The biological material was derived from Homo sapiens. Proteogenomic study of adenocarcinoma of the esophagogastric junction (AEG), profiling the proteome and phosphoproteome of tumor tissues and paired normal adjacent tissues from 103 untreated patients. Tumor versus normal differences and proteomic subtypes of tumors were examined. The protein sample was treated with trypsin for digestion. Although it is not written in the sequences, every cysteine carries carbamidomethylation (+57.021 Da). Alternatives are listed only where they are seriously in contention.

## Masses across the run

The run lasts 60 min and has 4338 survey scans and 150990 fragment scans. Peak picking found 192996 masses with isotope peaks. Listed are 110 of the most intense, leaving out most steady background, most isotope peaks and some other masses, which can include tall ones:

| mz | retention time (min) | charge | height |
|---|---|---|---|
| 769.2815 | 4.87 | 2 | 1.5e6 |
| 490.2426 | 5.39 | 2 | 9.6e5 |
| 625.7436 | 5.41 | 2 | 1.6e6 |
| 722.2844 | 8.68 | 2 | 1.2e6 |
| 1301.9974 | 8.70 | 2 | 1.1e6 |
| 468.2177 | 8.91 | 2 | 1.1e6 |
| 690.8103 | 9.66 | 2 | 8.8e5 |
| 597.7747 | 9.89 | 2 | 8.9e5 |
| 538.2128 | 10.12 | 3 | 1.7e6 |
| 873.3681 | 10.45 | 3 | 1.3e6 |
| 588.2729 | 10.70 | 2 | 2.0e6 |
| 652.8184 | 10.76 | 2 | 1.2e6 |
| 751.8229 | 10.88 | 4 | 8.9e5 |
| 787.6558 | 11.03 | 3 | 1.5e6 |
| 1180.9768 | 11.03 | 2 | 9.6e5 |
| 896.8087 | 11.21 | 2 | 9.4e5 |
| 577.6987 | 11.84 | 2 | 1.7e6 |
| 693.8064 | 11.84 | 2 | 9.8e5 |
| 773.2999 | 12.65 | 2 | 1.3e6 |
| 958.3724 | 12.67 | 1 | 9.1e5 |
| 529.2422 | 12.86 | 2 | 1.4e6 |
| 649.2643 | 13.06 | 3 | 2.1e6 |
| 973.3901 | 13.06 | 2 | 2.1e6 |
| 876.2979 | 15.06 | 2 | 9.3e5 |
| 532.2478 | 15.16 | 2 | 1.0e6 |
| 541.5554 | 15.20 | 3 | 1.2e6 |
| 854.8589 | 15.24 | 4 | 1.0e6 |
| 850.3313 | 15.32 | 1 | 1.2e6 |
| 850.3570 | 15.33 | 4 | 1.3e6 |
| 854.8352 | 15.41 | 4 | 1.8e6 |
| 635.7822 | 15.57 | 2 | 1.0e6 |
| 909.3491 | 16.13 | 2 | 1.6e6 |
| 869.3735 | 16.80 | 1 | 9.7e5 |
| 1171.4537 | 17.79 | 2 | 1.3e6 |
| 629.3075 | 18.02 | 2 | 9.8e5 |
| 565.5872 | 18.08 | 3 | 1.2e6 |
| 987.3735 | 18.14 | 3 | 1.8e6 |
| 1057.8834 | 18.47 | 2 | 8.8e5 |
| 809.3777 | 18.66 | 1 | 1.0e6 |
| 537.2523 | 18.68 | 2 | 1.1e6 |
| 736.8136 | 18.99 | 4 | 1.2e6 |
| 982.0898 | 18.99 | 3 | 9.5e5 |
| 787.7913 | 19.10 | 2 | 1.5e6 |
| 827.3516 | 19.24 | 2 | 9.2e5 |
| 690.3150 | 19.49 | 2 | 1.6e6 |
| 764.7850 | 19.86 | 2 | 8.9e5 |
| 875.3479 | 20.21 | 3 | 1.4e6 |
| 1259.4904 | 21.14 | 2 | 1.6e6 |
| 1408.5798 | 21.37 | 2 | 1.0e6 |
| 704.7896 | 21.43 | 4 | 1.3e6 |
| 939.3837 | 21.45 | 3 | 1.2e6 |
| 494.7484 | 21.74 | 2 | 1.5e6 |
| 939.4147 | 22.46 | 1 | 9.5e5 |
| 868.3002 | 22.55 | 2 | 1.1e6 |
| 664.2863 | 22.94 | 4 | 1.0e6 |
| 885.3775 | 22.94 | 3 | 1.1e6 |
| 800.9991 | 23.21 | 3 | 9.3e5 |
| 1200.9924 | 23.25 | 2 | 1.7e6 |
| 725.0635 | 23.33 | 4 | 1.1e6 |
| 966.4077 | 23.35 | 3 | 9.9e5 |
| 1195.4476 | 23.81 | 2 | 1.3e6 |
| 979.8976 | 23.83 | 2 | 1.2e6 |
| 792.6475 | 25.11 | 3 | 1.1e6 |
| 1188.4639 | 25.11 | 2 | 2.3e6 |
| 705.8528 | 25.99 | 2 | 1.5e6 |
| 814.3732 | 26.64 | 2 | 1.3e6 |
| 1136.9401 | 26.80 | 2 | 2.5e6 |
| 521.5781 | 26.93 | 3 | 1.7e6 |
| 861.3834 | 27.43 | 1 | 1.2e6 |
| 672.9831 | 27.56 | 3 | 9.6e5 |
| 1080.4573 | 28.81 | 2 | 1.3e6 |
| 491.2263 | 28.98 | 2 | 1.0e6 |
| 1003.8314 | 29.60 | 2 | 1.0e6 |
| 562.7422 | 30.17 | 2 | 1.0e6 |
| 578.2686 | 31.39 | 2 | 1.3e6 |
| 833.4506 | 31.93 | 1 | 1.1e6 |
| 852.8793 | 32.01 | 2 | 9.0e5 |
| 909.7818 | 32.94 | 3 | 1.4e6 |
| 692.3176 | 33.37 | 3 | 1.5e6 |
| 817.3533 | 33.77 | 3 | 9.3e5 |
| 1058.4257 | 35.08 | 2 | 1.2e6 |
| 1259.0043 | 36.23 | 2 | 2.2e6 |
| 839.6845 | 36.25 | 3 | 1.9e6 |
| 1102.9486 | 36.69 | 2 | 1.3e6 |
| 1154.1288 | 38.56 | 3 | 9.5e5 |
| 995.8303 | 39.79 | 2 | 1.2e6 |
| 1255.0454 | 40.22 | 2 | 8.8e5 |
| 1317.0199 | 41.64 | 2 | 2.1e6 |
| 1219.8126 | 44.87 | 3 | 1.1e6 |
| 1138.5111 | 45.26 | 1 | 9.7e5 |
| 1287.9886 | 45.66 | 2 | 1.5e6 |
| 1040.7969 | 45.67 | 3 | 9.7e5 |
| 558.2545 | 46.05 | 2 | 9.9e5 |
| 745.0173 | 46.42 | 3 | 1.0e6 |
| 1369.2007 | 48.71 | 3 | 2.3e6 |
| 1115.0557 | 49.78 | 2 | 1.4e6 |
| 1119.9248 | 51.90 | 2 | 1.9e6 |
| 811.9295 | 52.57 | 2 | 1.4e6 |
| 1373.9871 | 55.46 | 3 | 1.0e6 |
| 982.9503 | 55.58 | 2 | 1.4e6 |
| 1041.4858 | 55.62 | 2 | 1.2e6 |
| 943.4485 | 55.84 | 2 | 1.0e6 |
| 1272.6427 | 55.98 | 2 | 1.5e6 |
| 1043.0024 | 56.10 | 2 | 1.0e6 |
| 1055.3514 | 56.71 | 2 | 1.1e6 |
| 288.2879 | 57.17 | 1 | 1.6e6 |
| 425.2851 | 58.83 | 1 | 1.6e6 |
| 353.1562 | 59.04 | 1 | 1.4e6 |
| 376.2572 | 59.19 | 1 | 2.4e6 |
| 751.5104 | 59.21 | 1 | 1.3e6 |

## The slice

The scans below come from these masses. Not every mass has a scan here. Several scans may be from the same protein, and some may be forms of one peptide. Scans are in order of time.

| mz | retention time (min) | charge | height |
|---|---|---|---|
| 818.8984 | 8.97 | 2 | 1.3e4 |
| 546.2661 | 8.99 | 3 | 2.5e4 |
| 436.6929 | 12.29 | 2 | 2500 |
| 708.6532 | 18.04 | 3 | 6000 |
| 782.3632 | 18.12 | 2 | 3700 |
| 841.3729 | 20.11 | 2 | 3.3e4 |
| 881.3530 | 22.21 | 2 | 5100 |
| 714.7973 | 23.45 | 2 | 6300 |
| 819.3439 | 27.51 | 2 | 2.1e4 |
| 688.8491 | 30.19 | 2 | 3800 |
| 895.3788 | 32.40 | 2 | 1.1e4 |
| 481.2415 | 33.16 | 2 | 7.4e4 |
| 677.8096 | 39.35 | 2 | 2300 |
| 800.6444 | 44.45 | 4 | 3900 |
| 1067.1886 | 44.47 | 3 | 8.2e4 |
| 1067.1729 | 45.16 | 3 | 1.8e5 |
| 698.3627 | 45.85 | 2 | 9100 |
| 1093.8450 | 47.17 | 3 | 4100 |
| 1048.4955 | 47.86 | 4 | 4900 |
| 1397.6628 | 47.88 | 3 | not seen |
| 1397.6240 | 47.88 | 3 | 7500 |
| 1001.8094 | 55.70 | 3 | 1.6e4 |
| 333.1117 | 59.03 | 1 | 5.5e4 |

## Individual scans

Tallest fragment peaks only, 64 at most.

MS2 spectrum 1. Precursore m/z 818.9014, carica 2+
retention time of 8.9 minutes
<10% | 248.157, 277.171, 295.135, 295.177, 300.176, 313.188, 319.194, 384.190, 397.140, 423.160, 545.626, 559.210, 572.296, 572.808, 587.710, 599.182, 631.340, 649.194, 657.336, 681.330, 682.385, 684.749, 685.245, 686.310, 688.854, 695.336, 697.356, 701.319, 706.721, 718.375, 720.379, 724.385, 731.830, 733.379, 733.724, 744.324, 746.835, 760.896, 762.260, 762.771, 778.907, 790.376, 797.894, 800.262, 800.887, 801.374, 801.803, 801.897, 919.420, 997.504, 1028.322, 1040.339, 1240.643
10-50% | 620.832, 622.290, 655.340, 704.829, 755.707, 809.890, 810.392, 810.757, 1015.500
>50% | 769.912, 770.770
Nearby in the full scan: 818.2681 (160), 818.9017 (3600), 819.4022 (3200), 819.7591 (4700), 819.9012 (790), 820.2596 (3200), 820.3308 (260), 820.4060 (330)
Proposed peptides:
1) TKS(+79.97)PKPAESPQSATK (strong, 95%)
From: Zinc finger protein 318 (ZNF318, Q5VUA4)
Annotated peaks:
y2+: 248.157
y3+: 319.194
b3+: 397.140
y11++: 572.296
y12++: 620.832
b5+: 622.290
y6+: 631.340
y13-H3PO4++: 655.340
b13-H2O++: 686.310
b13++: 695.336
b6-H2O+: 701.319
y7+: 718.375
p-H3PO4++: 769.912
b7+: 790.376
p-H2O++: 809.890
p-NH3++: 810.392
b8+: 919.420
y10-H2O+: 997.504
y10+: 1015.500
y12+: 1240.643

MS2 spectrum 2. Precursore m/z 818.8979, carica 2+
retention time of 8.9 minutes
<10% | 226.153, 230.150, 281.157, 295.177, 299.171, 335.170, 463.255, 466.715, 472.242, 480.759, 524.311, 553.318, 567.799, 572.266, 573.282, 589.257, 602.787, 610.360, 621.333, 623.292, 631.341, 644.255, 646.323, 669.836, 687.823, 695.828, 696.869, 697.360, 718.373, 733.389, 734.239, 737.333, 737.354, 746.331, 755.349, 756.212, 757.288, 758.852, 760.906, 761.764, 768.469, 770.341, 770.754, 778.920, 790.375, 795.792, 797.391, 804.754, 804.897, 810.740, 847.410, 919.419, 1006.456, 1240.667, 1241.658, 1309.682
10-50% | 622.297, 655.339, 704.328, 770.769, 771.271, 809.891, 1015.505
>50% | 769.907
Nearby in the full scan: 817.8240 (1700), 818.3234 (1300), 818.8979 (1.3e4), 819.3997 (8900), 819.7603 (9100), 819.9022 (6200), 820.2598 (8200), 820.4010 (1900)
The same precursor as scan 1 and at about the same time. The peaks in common include that scan's b5+, b7+, b8+, y6+, y7+, y10+ and y12+.
Proposed peptides:
1) TKS(+79.97)PKPAESPQSATK (very strong, 99%)
From: Zinc finger protein 318 (ZNF318, Q5VUA4)
Annotated peaks:
int(PK): 226.153
b2+: 230.150
b3-H3PO4+: 299.171
b5-H3PO4+: 524.311
b5+: 622.297
y6+: 631.341
b13-H3PO4++: 646.323
y13-H3PO4++: 655.339
b14-H3PO4++: 696.869
y13++: 704.328
y7+: 718.373
b14-NH3++: 737.333
p-H3PO4++: 769.907
b7+: 790.375
p-H2O++: 809.891
y8+: 847.410
b8+: 919.419
b9+: 1006.456
y10+: 1015.505
y12+: 1240.667
y13-H3PO4+: 1309.682

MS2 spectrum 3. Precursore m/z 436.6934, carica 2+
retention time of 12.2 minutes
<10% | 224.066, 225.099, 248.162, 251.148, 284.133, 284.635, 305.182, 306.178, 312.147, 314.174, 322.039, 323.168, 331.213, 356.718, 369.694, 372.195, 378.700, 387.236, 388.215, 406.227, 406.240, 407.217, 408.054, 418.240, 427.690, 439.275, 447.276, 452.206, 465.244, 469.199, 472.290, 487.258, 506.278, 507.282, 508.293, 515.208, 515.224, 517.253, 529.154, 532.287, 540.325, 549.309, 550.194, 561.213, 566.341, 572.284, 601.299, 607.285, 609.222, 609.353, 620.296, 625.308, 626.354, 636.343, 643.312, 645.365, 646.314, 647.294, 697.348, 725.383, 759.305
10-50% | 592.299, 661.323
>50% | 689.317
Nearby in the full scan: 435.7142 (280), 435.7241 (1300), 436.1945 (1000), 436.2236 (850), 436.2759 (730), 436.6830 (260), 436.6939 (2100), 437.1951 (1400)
Proposed peptides:
1) LS(+79.97)SSSGVR (strong, 95%)
From: Phosphoglucomutase-like protein 5 (PGM5, Q15124)
Annotated peaks:
y3+: 331.213
y4+: 418.240
p-H2O++: 427.690
y5-H2O+: 487.258
y6+: 592.299
y7-H3PO4+: 661.323
y7+: 759.305

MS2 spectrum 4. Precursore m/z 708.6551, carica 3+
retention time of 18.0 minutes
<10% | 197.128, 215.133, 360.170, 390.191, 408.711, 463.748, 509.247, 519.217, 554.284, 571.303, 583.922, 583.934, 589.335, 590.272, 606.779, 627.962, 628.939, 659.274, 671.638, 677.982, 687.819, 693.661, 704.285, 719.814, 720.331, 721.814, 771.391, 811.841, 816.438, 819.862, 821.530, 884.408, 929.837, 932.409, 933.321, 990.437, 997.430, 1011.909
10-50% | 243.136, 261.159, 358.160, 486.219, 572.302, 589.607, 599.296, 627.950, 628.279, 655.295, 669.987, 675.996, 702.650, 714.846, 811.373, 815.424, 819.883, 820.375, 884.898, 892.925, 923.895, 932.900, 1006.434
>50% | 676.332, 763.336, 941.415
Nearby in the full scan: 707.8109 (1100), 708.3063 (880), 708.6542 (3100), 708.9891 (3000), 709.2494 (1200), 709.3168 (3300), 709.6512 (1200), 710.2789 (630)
Proposed peptides:
1) LEDQLSEGRNS(+79.97)PEKAENK (very strong, 99%)
From: Zinc finger protein 318 (ZNF318, Q5VUA4)
Annotated peaks:
b2+: 243.136
y2+: 261.159
b3+: 358.160
y3+: 390.191
b4+: 486.219
y5-NH3+: 572.302
y5+: 589.335
y15+++: 589.607
b5+: 599.296
y16+++: 627.950
y16+++ isotope: 628.279
y11++: 655.295
p-H3PO4+++: 675.996
p-H3PO4+++ isotope: 676.332
p-H2O+++: 702.650
y12++: 719.814
y13++: 763.336
y14-NH3++: 811.373
y7+: 815.424
y14++: 819.883
b16-NH3++: 923.895
b16++: 932.409
y16-NH3++: 932.900
y16++: 941.415
y17-NH3++: 997.430

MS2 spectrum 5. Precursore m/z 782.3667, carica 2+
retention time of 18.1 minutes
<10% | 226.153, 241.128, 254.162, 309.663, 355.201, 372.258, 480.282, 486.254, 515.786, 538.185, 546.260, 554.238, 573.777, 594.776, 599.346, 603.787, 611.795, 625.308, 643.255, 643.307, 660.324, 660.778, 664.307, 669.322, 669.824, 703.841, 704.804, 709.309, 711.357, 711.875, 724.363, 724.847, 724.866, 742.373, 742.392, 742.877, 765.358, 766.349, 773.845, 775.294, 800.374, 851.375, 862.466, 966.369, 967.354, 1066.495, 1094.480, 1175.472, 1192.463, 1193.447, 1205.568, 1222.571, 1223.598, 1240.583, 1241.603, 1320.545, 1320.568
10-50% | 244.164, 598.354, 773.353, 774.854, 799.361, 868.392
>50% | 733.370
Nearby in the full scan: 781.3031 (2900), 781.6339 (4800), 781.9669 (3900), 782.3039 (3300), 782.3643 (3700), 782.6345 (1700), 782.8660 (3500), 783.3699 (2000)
Proposed peptides:
1) RPETWES(+79.97)PEKPK (very strong, 99%)
From: Zinc finger protein 318 (ZNF318, Q5VUA4)
Annotated peaks:
y2-H2O+: 226.153
y2+: 244.164
b2+: 254.162
y3+: 372.258
y5+: 598.354
b10-H3PO4++: 611.795
b11-H3PO4++: 660.324
b10++: 660.778
b11++: 709.309
p-H3PO4++: 733.370
y6+: 765.358
p-H2O++: 773.353
p-NH3++: 773.845
b6+: 799.361
b7-H3PO4+: 868.392
b7+: 966.369
b9-H3PO4+: 1094.480
b9+: 1192.463
b10-H3PO4+: 1222.571
b10+: 1320.568

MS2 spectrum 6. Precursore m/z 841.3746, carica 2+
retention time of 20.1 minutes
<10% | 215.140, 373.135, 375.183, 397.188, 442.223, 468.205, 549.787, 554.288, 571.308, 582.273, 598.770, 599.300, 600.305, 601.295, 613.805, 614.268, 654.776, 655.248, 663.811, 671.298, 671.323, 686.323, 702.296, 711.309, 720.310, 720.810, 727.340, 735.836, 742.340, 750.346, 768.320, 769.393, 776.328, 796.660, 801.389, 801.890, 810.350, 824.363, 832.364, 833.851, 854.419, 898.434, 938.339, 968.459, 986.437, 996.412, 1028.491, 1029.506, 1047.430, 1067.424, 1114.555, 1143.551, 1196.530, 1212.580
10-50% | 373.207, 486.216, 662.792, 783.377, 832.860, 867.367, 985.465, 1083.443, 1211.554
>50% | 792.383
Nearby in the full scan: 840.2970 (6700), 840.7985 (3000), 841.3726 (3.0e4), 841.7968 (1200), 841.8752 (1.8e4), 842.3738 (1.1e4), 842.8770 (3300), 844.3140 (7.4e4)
Compared with scan 4, the neutral mass is about 442.21 Da lighter. Recurring here: that scan's b4+ and b5+. Moved by the same mass, divided by the ion's charge: that scan's y7+ to 373.207 (y3+ here), y14++ to 598.770 (y10++ here), y16++ to 720.310 (y12++ here).
Proposed peptides:
1) LEDQLSEGRNS(+79.97)PEK (very strong, 99%)
From: Zinc finger protein 318 (ZNF318, Q5VUA4)
Annotated peaks:
a2+: 215.140
int(EDQ): 373.135
y3+: 373.207
y4-H3PO4+: 442.223
b4-H2O+: 468.205
b4+: 486.216
y10-H3PO4++: 549.787
a5+: 571.308
b5-NH3+: 582.273
y10++: 598.770
b5+: 599.300
y11-H3PO4++: 613.805
y11++: 662.792
y12-H3PO4++: 671.323
b6+: 686.323
y12-H2O++: 711.309
y12++: 720.310
y12++ isotope: 720.810
y13-H3PO4++: 735.836
b13++: 768.320
y7-H3PO4+: 769.393
y13-NH3++: 776.328
p-H3PO4++: 792.383
y6+: 810.350
p-H2O++: 832.364
p-NH3++: 832.860
y7+: 867.367
y8-H3PO4+: 898.434
y9-H3PO4+: 985.465
y8+: 996.412
b9+: 1028.491
y9+: 1083.443
y10+: 1196.530
b11-H3PO4+: 1211.554

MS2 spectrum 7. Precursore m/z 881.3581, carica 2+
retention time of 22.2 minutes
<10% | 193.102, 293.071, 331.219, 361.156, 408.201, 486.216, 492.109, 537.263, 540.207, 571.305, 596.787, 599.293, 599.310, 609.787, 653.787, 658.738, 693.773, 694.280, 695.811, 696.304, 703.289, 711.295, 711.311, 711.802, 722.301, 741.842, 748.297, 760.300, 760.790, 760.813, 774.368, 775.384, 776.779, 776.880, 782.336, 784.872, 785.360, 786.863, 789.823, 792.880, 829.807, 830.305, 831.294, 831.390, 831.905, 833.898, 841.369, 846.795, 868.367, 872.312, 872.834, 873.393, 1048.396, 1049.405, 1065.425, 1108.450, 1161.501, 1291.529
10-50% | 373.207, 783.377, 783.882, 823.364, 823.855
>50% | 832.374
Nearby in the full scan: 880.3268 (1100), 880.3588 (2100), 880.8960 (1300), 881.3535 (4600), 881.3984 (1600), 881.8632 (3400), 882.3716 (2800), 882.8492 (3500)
Relative to scan 6, this peptide measures about 79.97 Da heavier. The peaks in common include scan 6's b4+, b5+ and y3+. Moved by the same mass, divided by the ion's charge: that scan's b9+ to 1108.450, y12++ to 760.300.
Proposed peptides:
1) LEDQLS(+79.97)EGRNS(+79.97)PEK (very strong, 99%)
From: Zinc finger protein 318 (ZNF318, Q5VUA4)
Annotated peaks:
y3+: 373.207
b4+: 486.216
y4+: 540.207
a5+: 571.305
b5+: 599.310
y11-H3PO4++: 653.787
y11-H2O++: 693.773
y11-NH3++: 694.280
y12-H3PO4++: 711.311
b6-H2O+: 748.297
y12++: 760.300
p-H3PO4++: 832.374
p-NH3++: 872.834
y9-H3PO4+: 1065.425
b9+: 1108.450
b11-H3PO4+: 1291.529

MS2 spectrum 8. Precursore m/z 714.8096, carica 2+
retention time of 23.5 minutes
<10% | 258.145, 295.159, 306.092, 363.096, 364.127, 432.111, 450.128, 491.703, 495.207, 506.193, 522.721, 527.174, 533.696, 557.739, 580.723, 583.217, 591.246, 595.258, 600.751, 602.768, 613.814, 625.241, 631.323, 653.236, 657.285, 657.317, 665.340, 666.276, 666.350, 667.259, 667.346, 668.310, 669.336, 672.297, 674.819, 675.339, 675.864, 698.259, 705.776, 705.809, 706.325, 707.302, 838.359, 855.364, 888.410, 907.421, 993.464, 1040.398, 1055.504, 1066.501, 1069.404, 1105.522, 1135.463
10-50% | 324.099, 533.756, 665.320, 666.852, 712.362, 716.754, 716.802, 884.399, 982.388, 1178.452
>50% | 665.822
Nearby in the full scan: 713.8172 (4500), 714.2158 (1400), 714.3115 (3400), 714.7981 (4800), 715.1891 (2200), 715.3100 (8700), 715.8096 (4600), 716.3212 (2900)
Proposed peptides:
1) RS(+79.97)PGLCSDSLEK (strong, 90%)
From: Zinc finger protein 318 (ZNF318, Q5VUA4)
Annotated peaks:
y2-H2O+: 258.145
b2-H2O+: 306.092
int(CSD): 363.096
int(CSDS): 450.128
p-H3PO4++: 665.822
p-H2O++: 705.809
y7+: 838.359
b8-H3PO4+: 855.364
b9+: 1040.398
b10-H3PO4+: 1055.504
y10+: 1105.522
b10-H2O+: 1135.463

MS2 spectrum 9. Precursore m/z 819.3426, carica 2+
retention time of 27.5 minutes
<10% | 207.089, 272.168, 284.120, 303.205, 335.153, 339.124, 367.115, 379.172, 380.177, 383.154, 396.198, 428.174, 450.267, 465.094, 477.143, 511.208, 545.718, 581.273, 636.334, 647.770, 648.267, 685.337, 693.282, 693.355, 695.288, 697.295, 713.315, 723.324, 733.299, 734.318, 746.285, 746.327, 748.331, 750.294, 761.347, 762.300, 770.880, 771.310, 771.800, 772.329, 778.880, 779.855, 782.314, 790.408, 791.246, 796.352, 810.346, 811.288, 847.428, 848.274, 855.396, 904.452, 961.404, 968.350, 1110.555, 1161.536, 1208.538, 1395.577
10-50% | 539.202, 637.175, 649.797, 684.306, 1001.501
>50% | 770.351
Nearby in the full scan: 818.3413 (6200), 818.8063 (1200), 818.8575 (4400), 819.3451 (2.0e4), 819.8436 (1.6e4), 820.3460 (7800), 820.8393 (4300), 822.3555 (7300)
Proposed peptides:
1) TAS(+79.97)HCPGGPGGEFGVK (strong, 95%)
From: Phosphoglucomutase-like protein 5 (PGM5, Q15124)
Annotated peaks:
y3+: 303.205
b4-H3PO4+: 379.172
y4+: 450.267
int(S(+79.97)HC): 465.094
b4+: 477.143
b5-H3PO4+: 539.202
b12-H3PO4++: 545.718
y12++: 581.273
y6+: 636.334
b5+: 637.175
b14-H3PO4++: 647.770
b14-H3PO4++ isotope: 648.267
y13++: 649.797
y14-H3PO4++: 684.306
b7-H3PO4+: 693.282
y7+: 693.355
b15-H3PO4++: 697.295
y14++: 733.299
b15++: 746.285
b8-H3PO4+: 750.294
p-H3PO4++: 770.351
y8+: 790.408
b7+: 791.246
p-H2O++: 810.346
y9+: 847.428
b8+: 848.274
y10+: 904.452
b11-H3PO4+: 961.404
y11+: 1001.501
y12+: 1161.536

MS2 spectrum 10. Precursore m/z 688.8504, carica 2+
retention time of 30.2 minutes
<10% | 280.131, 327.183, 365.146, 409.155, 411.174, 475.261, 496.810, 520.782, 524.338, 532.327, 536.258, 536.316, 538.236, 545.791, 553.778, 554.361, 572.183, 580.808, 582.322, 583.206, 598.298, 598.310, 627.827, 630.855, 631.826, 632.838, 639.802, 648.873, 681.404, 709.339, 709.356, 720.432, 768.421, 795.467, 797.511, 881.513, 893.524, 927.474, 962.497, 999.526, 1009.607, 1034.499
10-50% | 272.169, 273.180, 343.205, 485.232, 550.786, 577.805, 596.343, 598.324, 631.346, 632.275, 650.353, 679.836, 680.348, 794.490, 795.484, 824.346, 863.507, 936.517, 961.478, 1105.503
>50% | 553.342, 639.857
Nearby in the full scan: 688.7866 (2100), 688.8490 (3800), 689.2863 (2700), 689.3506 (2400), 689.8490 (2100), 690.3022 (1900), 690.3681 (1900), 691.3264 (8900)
Proposed peptides:
1) DTAKS(+79.97)LQPLAPR (strong, 95%)
From: Major vault protein (MVP, Q14764)
Annotated peaks:
y2+: 272.169
y3+: 343.205
b5-H3PO4+: 485.232
y5-NH3+: 536.316
y5+: 553.342
y10++: 580.808
b5+: 583.206
b6-H3PO4+: 598.324
p-H3PO4++: 639.857
p-H2O++: 679.836
y6+: 681.404
y7+: 794.490
b7+: 824.346
y8-H3PO4+: 863.507
b9-H3PO4+: 936.517
y8+: 961.478
b9+: 1034.499
b10+: 1105.503

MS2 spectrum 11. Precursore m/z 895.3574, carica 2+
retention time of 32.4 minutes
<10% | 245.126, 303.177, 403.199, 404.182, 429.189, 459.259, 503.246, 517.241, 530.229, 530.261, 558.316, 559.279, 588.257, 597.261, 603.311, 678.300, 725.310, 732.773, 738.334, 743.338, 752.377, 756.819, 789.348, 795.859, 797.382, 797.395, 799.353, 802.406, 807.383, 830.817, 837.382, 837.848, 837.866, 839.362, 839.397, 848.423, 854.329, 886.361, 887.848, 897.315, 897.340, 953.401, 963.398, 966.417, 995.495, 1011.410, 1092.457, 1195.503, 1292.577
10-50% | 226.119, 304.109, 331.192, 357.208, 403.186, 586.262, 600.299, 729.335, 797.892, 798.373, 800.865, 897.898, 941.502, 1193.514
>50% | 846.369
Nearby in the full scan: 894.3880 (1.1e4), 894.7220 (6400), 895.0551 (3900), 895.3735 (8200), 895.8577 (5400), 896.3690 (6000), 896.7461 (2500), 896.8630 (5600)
Proposed peptides:
1) DKLCS(+79.97)PLS(+79.97)EPGDPSK (very strong, 99%)
From: Zinc finger protein 318 (ZNF318, Q5VUA4)
Annotated peaks:
b2-H2O+: 226.119
y3+: 331.192
b3+: 357.208
y4-NH3+: 429.189
y5+: 503.246
b4+: 517.241
b5-H3PO4+: 586.262
y11-H3PO4++: 588.257
y6+: 600.299
y7+: 729.335
y8-H3PO4+: 798.373
y14++: 837.848
p-H3PO4++: 846.369
p-H2O++: 886.361
b8-H3PO4+: 963.398
b9-H3PO4+: 1092.457

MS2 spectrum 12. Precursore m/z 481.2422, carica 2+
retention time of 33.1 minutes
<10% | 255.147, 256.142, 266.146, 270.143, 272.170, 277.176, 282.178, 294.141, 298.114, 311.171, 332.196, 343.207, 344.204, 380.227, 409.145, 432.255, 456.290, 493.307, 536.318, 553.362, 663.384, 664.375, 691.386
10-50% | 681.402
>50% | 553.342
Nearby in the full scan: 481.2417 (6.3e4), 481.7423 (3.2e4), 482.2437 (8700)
Compared with scan 10, the neutral mass is about 415.22 Da lighter. Recurring here: that scan's y2+, y3+, y5+ and y6+.
Proposed peptides:
1) S(+79.97)LQPLAPR (very strong, 99%)
From: Major vault protein (MVP, Q14764)
Annotated peaks:
y2-NH3+: 255.147
y2+: 272.170
y5++: 277.176
int(PLA): 282.178
b3-H3PO4+: 311.171
y3+: 343.207
b3+: 409.145
p-H3PO4++: 432.255
y4+: 456.290
y5-NH3+: 536.318
y5+: 553.342
y6-NH3+: 664.375
y6+: 681.402

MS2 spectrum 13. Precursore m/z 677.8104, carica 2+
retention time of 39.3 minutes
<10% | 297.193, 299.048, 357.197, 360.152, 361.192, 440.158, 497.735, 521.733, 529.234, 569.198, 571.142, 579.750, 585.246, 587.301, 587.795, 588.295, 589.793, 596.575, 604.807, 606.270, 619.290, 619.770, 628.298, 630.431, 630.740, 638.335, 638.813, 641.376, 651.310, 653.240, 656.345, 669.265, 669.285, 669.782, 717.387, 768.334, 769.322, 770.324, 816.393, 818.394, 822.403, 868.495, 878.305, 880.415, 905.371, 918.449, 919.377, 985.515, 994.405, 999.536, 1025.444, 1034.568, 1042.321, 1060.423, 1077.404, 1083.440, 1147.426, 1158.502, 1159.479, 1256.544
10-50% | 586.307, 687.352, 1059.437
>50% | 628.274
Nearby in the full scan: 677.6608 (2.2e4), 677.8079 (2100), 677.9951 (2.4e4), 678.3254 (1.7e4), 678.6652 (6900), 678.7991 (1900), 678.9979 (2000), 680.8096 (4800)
Proposed peptides:
1) VPVY(+79.97)ETPAGWR (very strong, 99%)
From: Phosphoglucomutase-like protein 5 (PGM5, Q15124)
Annotated peaks:
y2+: 361.192
int(PVY(+79.97)): 440.158
int(PVY(+79.97)E): 569.198
y9++: 579.750
y5+: 586.307
y10-NH3++: 619.770
y10++: 628.274
y6+: 687.352
b6+: 769.322
y7+: 816.393
y8+: 1059.437
y9+: 1158.502

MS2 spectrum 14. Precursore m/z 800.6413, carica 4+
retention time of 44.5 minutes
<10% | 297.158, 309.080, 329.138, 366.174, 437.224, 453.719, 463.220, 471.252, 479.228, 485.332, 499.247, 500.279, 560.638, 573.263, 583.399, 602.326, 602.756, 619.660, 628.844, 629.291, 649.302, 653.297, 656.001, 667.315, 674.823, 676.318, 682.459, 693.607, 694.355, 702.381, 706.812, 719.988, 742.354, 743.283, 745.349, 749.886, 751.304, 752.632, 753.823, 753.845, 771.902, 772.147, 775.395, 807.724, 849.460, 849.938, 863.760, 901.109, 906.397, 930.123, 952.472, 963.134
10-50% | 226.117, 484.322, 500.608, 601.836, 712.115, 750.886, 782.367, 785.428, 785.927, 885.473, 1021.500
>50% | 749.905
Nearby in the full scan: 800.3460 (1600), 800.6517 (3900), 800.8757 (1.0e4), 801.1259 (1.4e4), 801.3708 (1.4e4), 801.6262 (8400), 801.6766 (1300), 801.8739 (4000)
Proposed peptides:
1) VASGPSPGEGIS(+79.97)PQSAQAPQAPGDNHVVPVLR (moderate, 70%)
2) VASGPSPGEGISPQS(+79.97)AQAPQAPGDNHVVPVLR (very weak, 20%)
From: Major vault protein (MVP, Q14764)
Annotated peaks (best match):
int(PQ): 226.117
b4-H2O+: 297.158
y4+: 484.322
b6+: 499.247
y14+++: 500.279
y5+: 583.399
y11++: 601.836
y12-NH3++: 628.844
y6+: 682.459
y20+++: 694.355
y14++: 749.905
b9+: 782.367
y15++: 785.428
y16++: 849.460
y26+++: 901.109
y27+++: 930.123
b11+: 952.472
b12-H3PO4+: 1021.500

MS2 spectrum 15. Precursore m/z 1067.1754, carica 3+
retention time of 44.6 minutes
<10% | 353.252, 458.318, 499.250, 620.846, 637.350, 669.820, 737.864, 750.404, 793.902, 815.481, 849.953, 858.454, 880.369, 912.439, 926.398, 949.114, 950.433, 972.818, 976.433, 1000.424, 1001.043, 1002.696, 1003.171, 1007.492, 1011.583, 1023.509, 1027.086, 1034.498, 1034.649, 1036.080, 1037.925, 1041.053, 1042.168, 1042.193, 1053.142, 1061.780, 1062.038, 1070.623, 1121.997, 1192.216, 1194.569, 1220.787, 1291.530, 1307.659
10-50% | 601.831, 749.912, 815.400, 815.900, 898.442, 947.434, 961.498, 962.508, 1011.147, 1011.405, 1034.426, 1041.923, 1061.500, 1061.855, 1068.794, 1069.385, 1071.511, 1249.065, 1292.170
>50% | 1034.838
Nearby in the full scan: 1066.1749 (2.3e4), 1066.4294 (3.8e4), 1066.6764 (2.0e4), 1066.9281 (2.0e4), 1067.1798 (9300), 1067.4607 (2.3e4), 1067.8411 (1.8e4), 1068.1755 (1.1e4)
Proposed peptides:
1) VASGPSPGEGIS(+79.97)PQSAQAPQAPGDNHVVPVLR (weak, 45%)
2) VASGPS(+79.97)PGEGISPQSAQAPQAPGDNHVVPVLR (very weak, 10%)
3) something else (weak, 45%)
From: Major vault protein (MVP, Q14764), if the peptide is right
Annotated peaks (best match):
b6+: 499.250
y11++: 601.831
y12++: 637.350
y14++: 749.912
y20++: 1041.053
p-NH3+++: 1061.500

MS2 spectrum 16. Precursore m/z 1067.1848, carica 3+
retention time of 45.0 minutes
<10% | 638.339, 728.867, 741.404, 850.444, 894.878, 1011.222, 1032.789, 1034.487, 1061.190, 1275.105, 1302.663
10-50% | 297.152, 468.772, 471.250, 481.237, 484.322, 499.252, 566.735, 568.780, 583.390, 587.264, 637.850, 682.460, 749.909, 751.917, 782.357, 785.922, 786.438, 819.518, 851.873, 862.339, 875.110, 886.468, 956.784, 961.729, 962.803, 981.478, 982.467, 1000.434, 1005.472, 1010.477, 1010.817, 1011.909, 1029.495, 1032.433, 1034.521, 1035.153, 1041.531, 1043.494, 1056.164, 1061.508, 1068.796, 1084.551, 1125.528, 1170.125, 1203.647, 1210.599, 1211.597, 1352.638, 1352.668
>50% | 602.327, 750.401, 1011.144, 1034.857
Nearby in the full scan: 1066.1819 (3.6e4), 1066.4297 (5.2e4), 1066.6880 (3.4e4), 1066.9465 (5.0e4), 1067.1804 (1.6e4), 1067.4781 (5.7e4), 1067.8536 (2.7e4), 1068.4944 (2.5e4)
Proposed peptides:
1) VASGPS(+79.97)PGEGISPQSAQAPQAPGDNHVVPVLR (very weak, 35%)
2) VASGPSPGEGIS(+79.97)PQSAQAPQAPGDNHVVPVLR (very weak, 25%)
3) VASGPSPGEGISPQS(+79.97)AQAPQAPGDNHVVPVLR (very weak, 15%)
4) VAS(+79.97)GPSPGEGISPQSAQAPQAPGDNHVVPVLR (very weak, 15%)
From: Major vault protein (MVP, Q14764)
Annotated peaks (best match):
b4-H2O+: 297.152
b6-H3PO4+: 481.237
y4+: 484.322
y5+: 583.390
y6+: 682.460
y14-NH3++: 741.404
y14++: 749.909
y7+: 819.518
b9+: 862.339
y29+++: 981.478
b11+: 1032.433
p-H3PO4+++: 1034.521
p-H2O+++: 1061.190
p-NH3+++: 1061.508
y21++: 1084.551
y26-NH3++: 1302.663

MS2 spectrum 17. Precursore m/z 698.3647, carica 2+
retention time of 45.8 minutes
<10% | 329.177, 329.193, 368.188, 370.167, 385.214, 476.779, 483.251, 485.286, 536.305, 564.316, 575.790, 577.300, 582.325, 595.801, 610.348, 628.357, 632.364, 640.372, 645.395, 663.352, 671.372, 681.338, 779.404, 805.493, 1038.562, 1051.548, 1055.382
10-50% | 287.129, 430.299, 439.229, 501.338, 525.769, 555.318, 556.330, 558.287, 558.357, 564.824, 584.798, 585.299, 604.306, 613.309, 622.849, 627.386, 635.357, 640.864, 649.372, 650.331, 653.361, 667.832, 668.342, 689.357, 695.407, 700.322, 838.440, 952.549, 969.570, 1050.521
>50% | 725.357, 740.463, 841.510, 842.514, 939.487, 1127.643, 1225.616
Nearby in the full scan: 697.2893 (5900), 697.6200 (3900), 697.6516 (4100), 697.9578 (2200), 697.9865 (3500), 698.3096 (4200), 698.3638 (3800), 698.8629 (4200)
Proposed peptides:
1) AVGTQTLS(+79.97)GAGLLK (very strong, 99%)
From: Sorting nexin-1 (SNX1, Q13596)
Annotated peaks:
b4+: 329.177
y4+: 430.299
b5-H2O+: 439.229
y10-H3PO4++: 485.286
y5+: 501.338
y10-NH3++: 525.769
b6+: 558.287
y6+: 558.357
y12-H3PO4++: 564.316
y11-H2O++: 575.790
y11++: 584.798
y11++ isotope: 585.299
y12-H2O++: 604.306
y12++: 613.309
y7-H3PO4+: 627.386
p-H3PO4++: 649.372
b7-H2O+: 653.361
b7+: 671.372
p-H2O++: 689.357
y7+: 725.357
y8-H3PO4+: 740.463
y8+: 838.440
y9-H3PO4+: 841.510
y9+: 939.487
y10-H3PO4+: 969.570
b12-H3PO4+: 1038.562
y10-NH3+: 1050.521
y12-H3PO4+: 1127.643
y12+: 1225.616

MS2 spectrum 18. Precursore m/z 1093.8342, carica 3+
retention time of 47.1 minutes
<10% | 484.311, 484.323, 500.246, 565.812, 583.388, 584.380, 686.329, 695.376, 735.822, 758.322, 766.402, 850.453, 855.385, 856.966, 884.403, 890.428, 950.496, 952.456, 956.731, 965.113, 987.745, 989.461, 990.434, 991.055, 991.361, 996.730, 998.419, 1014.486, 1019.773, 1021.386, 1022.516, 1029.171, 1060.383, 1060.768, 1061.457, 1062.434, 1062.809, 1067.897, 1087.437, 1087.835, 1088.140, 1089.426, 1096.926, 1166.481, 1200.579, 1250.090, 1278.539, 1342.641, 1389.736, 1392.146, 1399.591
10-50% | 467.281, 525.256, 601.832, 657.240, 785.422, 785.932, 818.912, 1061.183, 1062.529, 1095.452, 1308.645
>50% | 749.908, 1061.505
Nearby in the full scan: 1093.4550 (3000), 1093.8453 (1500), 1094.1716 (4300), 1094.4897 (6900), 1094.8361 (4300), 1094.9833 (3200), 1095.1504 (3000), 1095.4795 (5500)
Proposed peptides:
1) VASGPSPGEGIS(+79.97)PQS(+79.97)AQAPQAPGDNHVVPVLR (very weak, 35%)
2) VASGPS(+79.97)PGEGIS(+79.97)PQSAQAPQAPGDNHVVPVLR (very weak, 30%)
3) VASGPS(+79.97)PGEGISPQS(+79.97)AQAPQAPGDNHVVPVLR (very weak, 5%)
4) VAS(+79.97)GPSPGEGIS(+79.97)PQSAQAPQAPGDNHVVPVLR (very weak, 5%)
5) something else (very weak, 25%)
From: Major vault protein (MVP, Q14764)
Annotated peaks (best match):
y8++: 467.281
y4+: 484.323
y5+: 583.388
y11++: 601.832
y14++: 749.908
y15++: 785.422
b11+: 952.456
p-H3PO4+++: 1061.183
p-H2O+++: 1087.835
y23-H3PO4++: 1200.579

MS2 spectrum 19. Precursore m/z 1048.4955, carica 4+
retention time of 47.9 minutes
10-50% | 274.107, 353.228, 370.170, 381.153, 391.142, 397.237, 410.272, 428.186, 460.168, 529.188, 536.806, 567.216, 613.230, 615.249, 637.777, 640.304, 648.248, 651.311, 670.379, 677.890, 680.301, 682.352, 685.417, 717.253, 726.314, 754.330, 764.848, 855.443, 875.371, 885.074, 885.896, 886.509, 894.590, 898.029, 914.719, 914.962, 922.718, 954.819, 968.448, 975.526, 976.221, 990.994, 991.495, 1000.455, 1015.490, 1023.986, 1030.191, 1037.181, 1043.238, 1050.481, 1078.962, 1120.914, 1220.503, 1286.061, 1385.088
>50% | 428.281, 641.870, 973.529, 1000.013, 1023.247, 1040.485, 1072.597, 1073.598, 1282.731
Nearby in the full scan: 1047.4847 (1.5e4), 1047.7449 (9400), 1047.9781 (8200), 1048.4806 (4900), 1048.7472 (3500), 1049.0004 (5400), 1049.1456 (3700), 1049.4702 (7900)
Proposed peptides:
1) SSDTSSTS(+79.97)PLNSSASQEELHQDEGLVAAPIVSNSEKPIAK (very weak, 20%)
2) SSDTS(+79.97)STSPLNSSASQEELHQDEGLVAAPIVSNSEKPIAK (very weak, 5%)
3) SSDTSSTSPLNS(+79.97)SASQEELHQDEGLVAAPIVSNSEKPIAK (very weak, 5%)
4) SSDTSSTSPLNSS(+79.97)ASQEELHQDEGLVAAPIVSNSEKPIAK (very weak, 5%)
5) something else (moderate, 65%)
From: Zinc finger protein 318 (ZNF318, Q5VUA4), if the peptide is right
Annotated peaks (best match):
int(HQD): 381.153
b4+: 391.142
y4-H2O+: 410.272
y4+: 428.281
b5-H2O+: 460.168
y10++: 536.806
y12++: 641.870
b7-H2O+: 648.248
y6+: 685.417
y8+: 886.509
y9+: 973.529
y37++++: 976.221
p-H3PO4++++: 1023.986
y10+: 1072.597
y10+ isotope: 1073.598
y12+: 1282.731

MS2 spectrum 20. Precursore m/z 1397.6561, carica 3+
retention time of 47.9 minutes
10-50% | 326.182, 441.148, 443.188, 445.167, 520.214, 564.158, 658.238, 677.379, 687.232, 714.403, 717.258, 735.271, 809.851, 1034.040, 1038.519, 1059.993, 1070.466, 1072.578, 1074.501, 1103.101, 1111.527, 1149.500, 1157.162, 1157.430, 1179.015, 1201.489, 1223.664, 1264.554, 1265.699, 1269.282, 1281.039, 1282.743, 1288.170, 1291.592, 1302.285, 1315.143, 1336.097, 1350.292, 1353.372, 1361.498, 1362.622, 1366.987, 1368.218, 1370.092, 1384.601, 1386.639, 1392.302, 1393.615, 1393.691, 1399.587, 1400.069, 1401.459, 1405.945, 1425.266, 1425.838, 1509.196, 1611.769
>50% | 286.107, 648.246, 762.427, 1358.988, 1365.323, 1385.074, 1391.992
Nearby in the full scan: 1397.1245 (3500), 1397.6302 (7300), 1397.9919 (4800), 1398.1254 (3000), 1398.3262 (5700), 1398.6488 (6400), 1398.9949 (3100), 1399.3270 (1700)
Proposed peptides:
1) S(+79.97)SDTSSTSPLNSSASQEELHQDEGLVAAPIVSNSEKPIAK (weak, 40%)
2) something else (weak, 60%)
From: Zinc finger protein 318 (ZNF318, Q5VUA4), if the peptide is right
Annotated peaks:
b7-H3PO4+: 648.246
y13++: 677.379
b8-H3PO4+: 735.271
b11+: 1157.430
y12-NH3+: 1265.699
y12+: 1282.743
p-NH3+++: 1391.992

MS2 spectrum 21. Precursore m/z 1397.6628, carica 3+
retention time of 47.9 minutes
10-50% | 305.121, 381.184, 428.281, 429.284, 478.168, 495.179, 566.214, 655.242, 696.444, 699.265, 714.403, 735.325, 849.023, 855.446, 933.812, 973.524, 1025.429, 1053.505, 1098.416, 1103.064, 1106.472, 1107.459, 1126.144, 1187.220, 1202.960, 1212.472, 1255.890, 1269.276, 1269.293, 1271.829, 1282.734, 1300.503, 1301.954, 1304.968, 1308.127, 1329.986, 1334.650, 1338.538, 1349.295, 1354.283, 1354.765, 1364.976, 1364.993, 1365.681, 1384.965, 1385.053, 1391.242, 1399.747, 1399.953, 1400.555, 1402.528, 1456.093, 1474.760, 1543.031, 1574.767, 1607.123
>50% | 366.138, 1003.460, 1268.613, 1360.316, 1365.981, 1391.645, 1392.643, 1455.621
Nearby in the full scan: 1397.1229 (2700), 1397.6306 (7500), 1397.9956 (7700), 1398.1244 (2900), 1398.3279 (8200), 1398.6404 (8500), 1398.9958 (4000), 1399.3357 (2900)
Proposed peptides:
1) S(+79.97)SDTSSTSPLNSSASQEELHQDEGLVAAPIVSNSEKPIAK (very weak, 30%)
2) SSDTSSTS(+79.97)PLNSSASQEELHQDEGLVAAPIVSNSEKPIAK (very weak, 15%)
3) something else (weak, 55%)
From: Zinc finger protein 318 (ZNF318, Q5VUA4), if the peptide is right
Annotated peaks (best match):
y4+: 428.281
y9+: 973.524
y12+: 1282.734
p-H3PO4+++: 1364.993
p-H2O+++: 1391.645
b14+: 1402.528
y30++: 1574.767

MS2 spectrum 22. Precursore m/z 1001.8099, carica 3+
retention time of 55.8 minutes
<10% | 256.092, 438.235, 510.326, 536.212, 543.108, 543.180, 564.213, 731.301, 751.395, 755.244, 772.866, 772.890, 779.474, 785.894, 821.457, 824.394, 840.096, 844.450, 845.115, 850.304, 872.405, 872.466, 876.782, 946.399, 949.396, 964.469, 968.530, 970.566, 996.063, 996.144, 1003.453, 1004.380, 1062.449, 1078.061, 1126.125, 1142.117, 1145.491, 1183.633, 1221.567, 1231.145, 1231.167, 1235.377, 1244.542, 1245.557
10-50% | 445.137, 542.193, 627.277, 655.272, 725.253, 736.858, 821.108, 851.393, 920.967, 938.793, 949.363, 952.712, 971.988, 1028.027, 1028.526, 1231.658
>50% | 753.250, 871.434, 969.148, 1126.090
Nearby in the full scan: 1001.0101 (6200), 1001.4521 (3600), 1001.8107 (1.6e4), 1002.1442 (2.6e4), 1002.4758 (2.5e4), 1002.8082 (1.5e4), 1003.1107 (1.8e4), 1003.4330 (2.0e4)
Proposed peptides:
1) (+42.01)-M(+15.99)EGS(+79.97)PIPVLTVPTAPYEDQRPAGGGGLR (strong, 90%)
From: Phosphoglucomutase-like protein 5 (PGM5, Q15124)
Annotated peaks:
b4-H3PO4+: 445.137
int(PVLTV): 510.326
b5-H3PO4+: 542.193
b4+: 543.108
b6-H3PO4+: 655.272
a6+: 725.253
y14++: 736.858
b6+: 753.250
b7+: 850.304
b8-H3PO4+: 851.393
y17++: 871.434
y18++: 920.967
y27+++: 938.793
b8+: 949.363
b9-H3PO4+: 964.469
y10+: 968.530
p-H3PO4+++: 969.148
p-NH3+++: 996.144
y20++: 1028.027
y20++ isotope: 1028.526
b9+: 1062.449
y22++: 1126.090
b10-H2O+: 1145.491
y24++: 1231.167
y24++ isotope: 1231.658
b11-H2O+: 1244.542

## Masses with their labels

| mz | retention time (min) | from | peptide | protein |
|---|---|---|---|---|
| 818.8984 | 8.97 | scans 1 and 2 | TKS(+79.97)PKPAESPQSATK | ZNF318 |
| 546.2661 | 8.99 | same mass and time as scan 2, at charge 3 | TKS(+79.97)PKPAESPQSATK | ZNF318 |
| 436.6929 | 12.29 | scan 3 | LS(+79.97)SSSGVR | PGM5 |
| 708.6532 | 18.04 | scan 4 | LEDQLSEGRNS(+79.97)PEKAENK | ZNF318 |
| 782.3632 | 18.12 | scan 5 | RPETWES(+79.97)PEKPK | ZNF318 |
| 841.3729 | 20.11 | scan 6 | LEDQLSEGRNS(+79.97)PEK | ZNF318 |
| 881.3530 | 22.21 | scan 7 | LEDQLS(+79.97)EGRNS(+79.97)PEK | ZNF318 |
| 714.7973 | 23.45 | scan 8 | RS(+79.97)PGLCSDSLEK | ZNF318 |
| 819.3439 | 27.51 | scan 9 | TAS(+79.97)HCPGGPGGEFGVK | PGM5 |
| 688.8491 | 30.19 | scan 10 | DTAKS(+79.97)LQPLAPR | MVP |
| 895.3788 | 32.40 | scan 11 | DKLCS(+79.97)PLS(+79.97)EPGDPSK | ZNF318 |
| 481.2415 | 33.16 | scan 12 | S(+79.97)LQPLAPR | MVP |
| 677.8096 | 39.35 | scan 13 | VPVY(+79.97)ETPAGWR | PGM5 |
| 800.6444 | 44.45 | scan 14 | VASGPSPGEGIS(+79.97)PQSAQAPQAPGDNHVVPVLR (site uncertain) | MVP |
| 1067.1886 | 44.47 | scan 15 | VASGPSPGEGIS(+79.97)PQSAQAPQAPGDNHVVPVLR (only a guess) | MVP, if the peptide is right |
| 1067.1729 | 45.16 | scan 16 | VASGPS(+79.97)PGEGISPQSAQAPQAPGDNHVVPVLR (site uncertain) | MVP |
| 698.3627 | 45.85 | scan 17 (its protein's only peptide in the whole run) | AVGTQTLS(+79.97)GAGLLK | SNX1 (rests on one peptide) |
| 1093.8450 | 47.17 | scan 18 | VASGPSPGEGIS(+79.97)PQS(+79.97)AQAPQAPGDNHVVPVLR (site uncertain) | MVP |
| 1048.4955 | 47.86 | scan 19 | SSDTSSTS(+79.97)PLNSSASQEELHQDEGLVAAPIVSNSEKPIAK (only a guess) | ZNF318, if the peptide is right |
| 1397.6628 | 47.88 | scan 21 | S(+79.97)SDTSSTSPLNSSASQEELHQDEGLVAAPIVSNSEKPIAK (only a guess) | ZNF318, if the peptide is right |
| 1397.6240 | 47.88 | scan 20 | S(+79.97)SDTSSTSPLNSSASQEELHQDEGLVAAPIVSNSEKPIAK (only a guess) | ZNF318, if the peptide is right |
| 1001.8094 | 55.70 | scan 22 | (+42.01)-M(+15.99)EGS(+79.97)PIPVLTVPTAPYEDQRPAGGGGLR | PGM5 |
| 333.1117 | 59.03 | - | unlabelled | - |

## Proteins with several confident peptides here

- Scans 1, 2, 4, 5, 6, 7, 8 and 11: 6 peptides of Zinc finger protein 318 (ZNF318, Q5VUA4). These scans cover residues 135-146, 1035-1049, 1233-1250, 1965-1976 and 2185-2199 of its 2279 residues. Scans 19, 20 and 21 may belong here too.
- Scans 3, 9, 13 and 22: 4 peptides of Phosphoglucomutase-like protein 5 (PGM5, Q15124). These scans cover residues 1-28, 120-135, 355-365 and 509-516 of its 567 residues.
- Scans 10, 12, 14, 16 and 18: 3 peptides of Major vault protein (MVP, Q14764). These scans cover residues 441-452 and 862-893 of its 893 residues. Scan 15 may belong here too.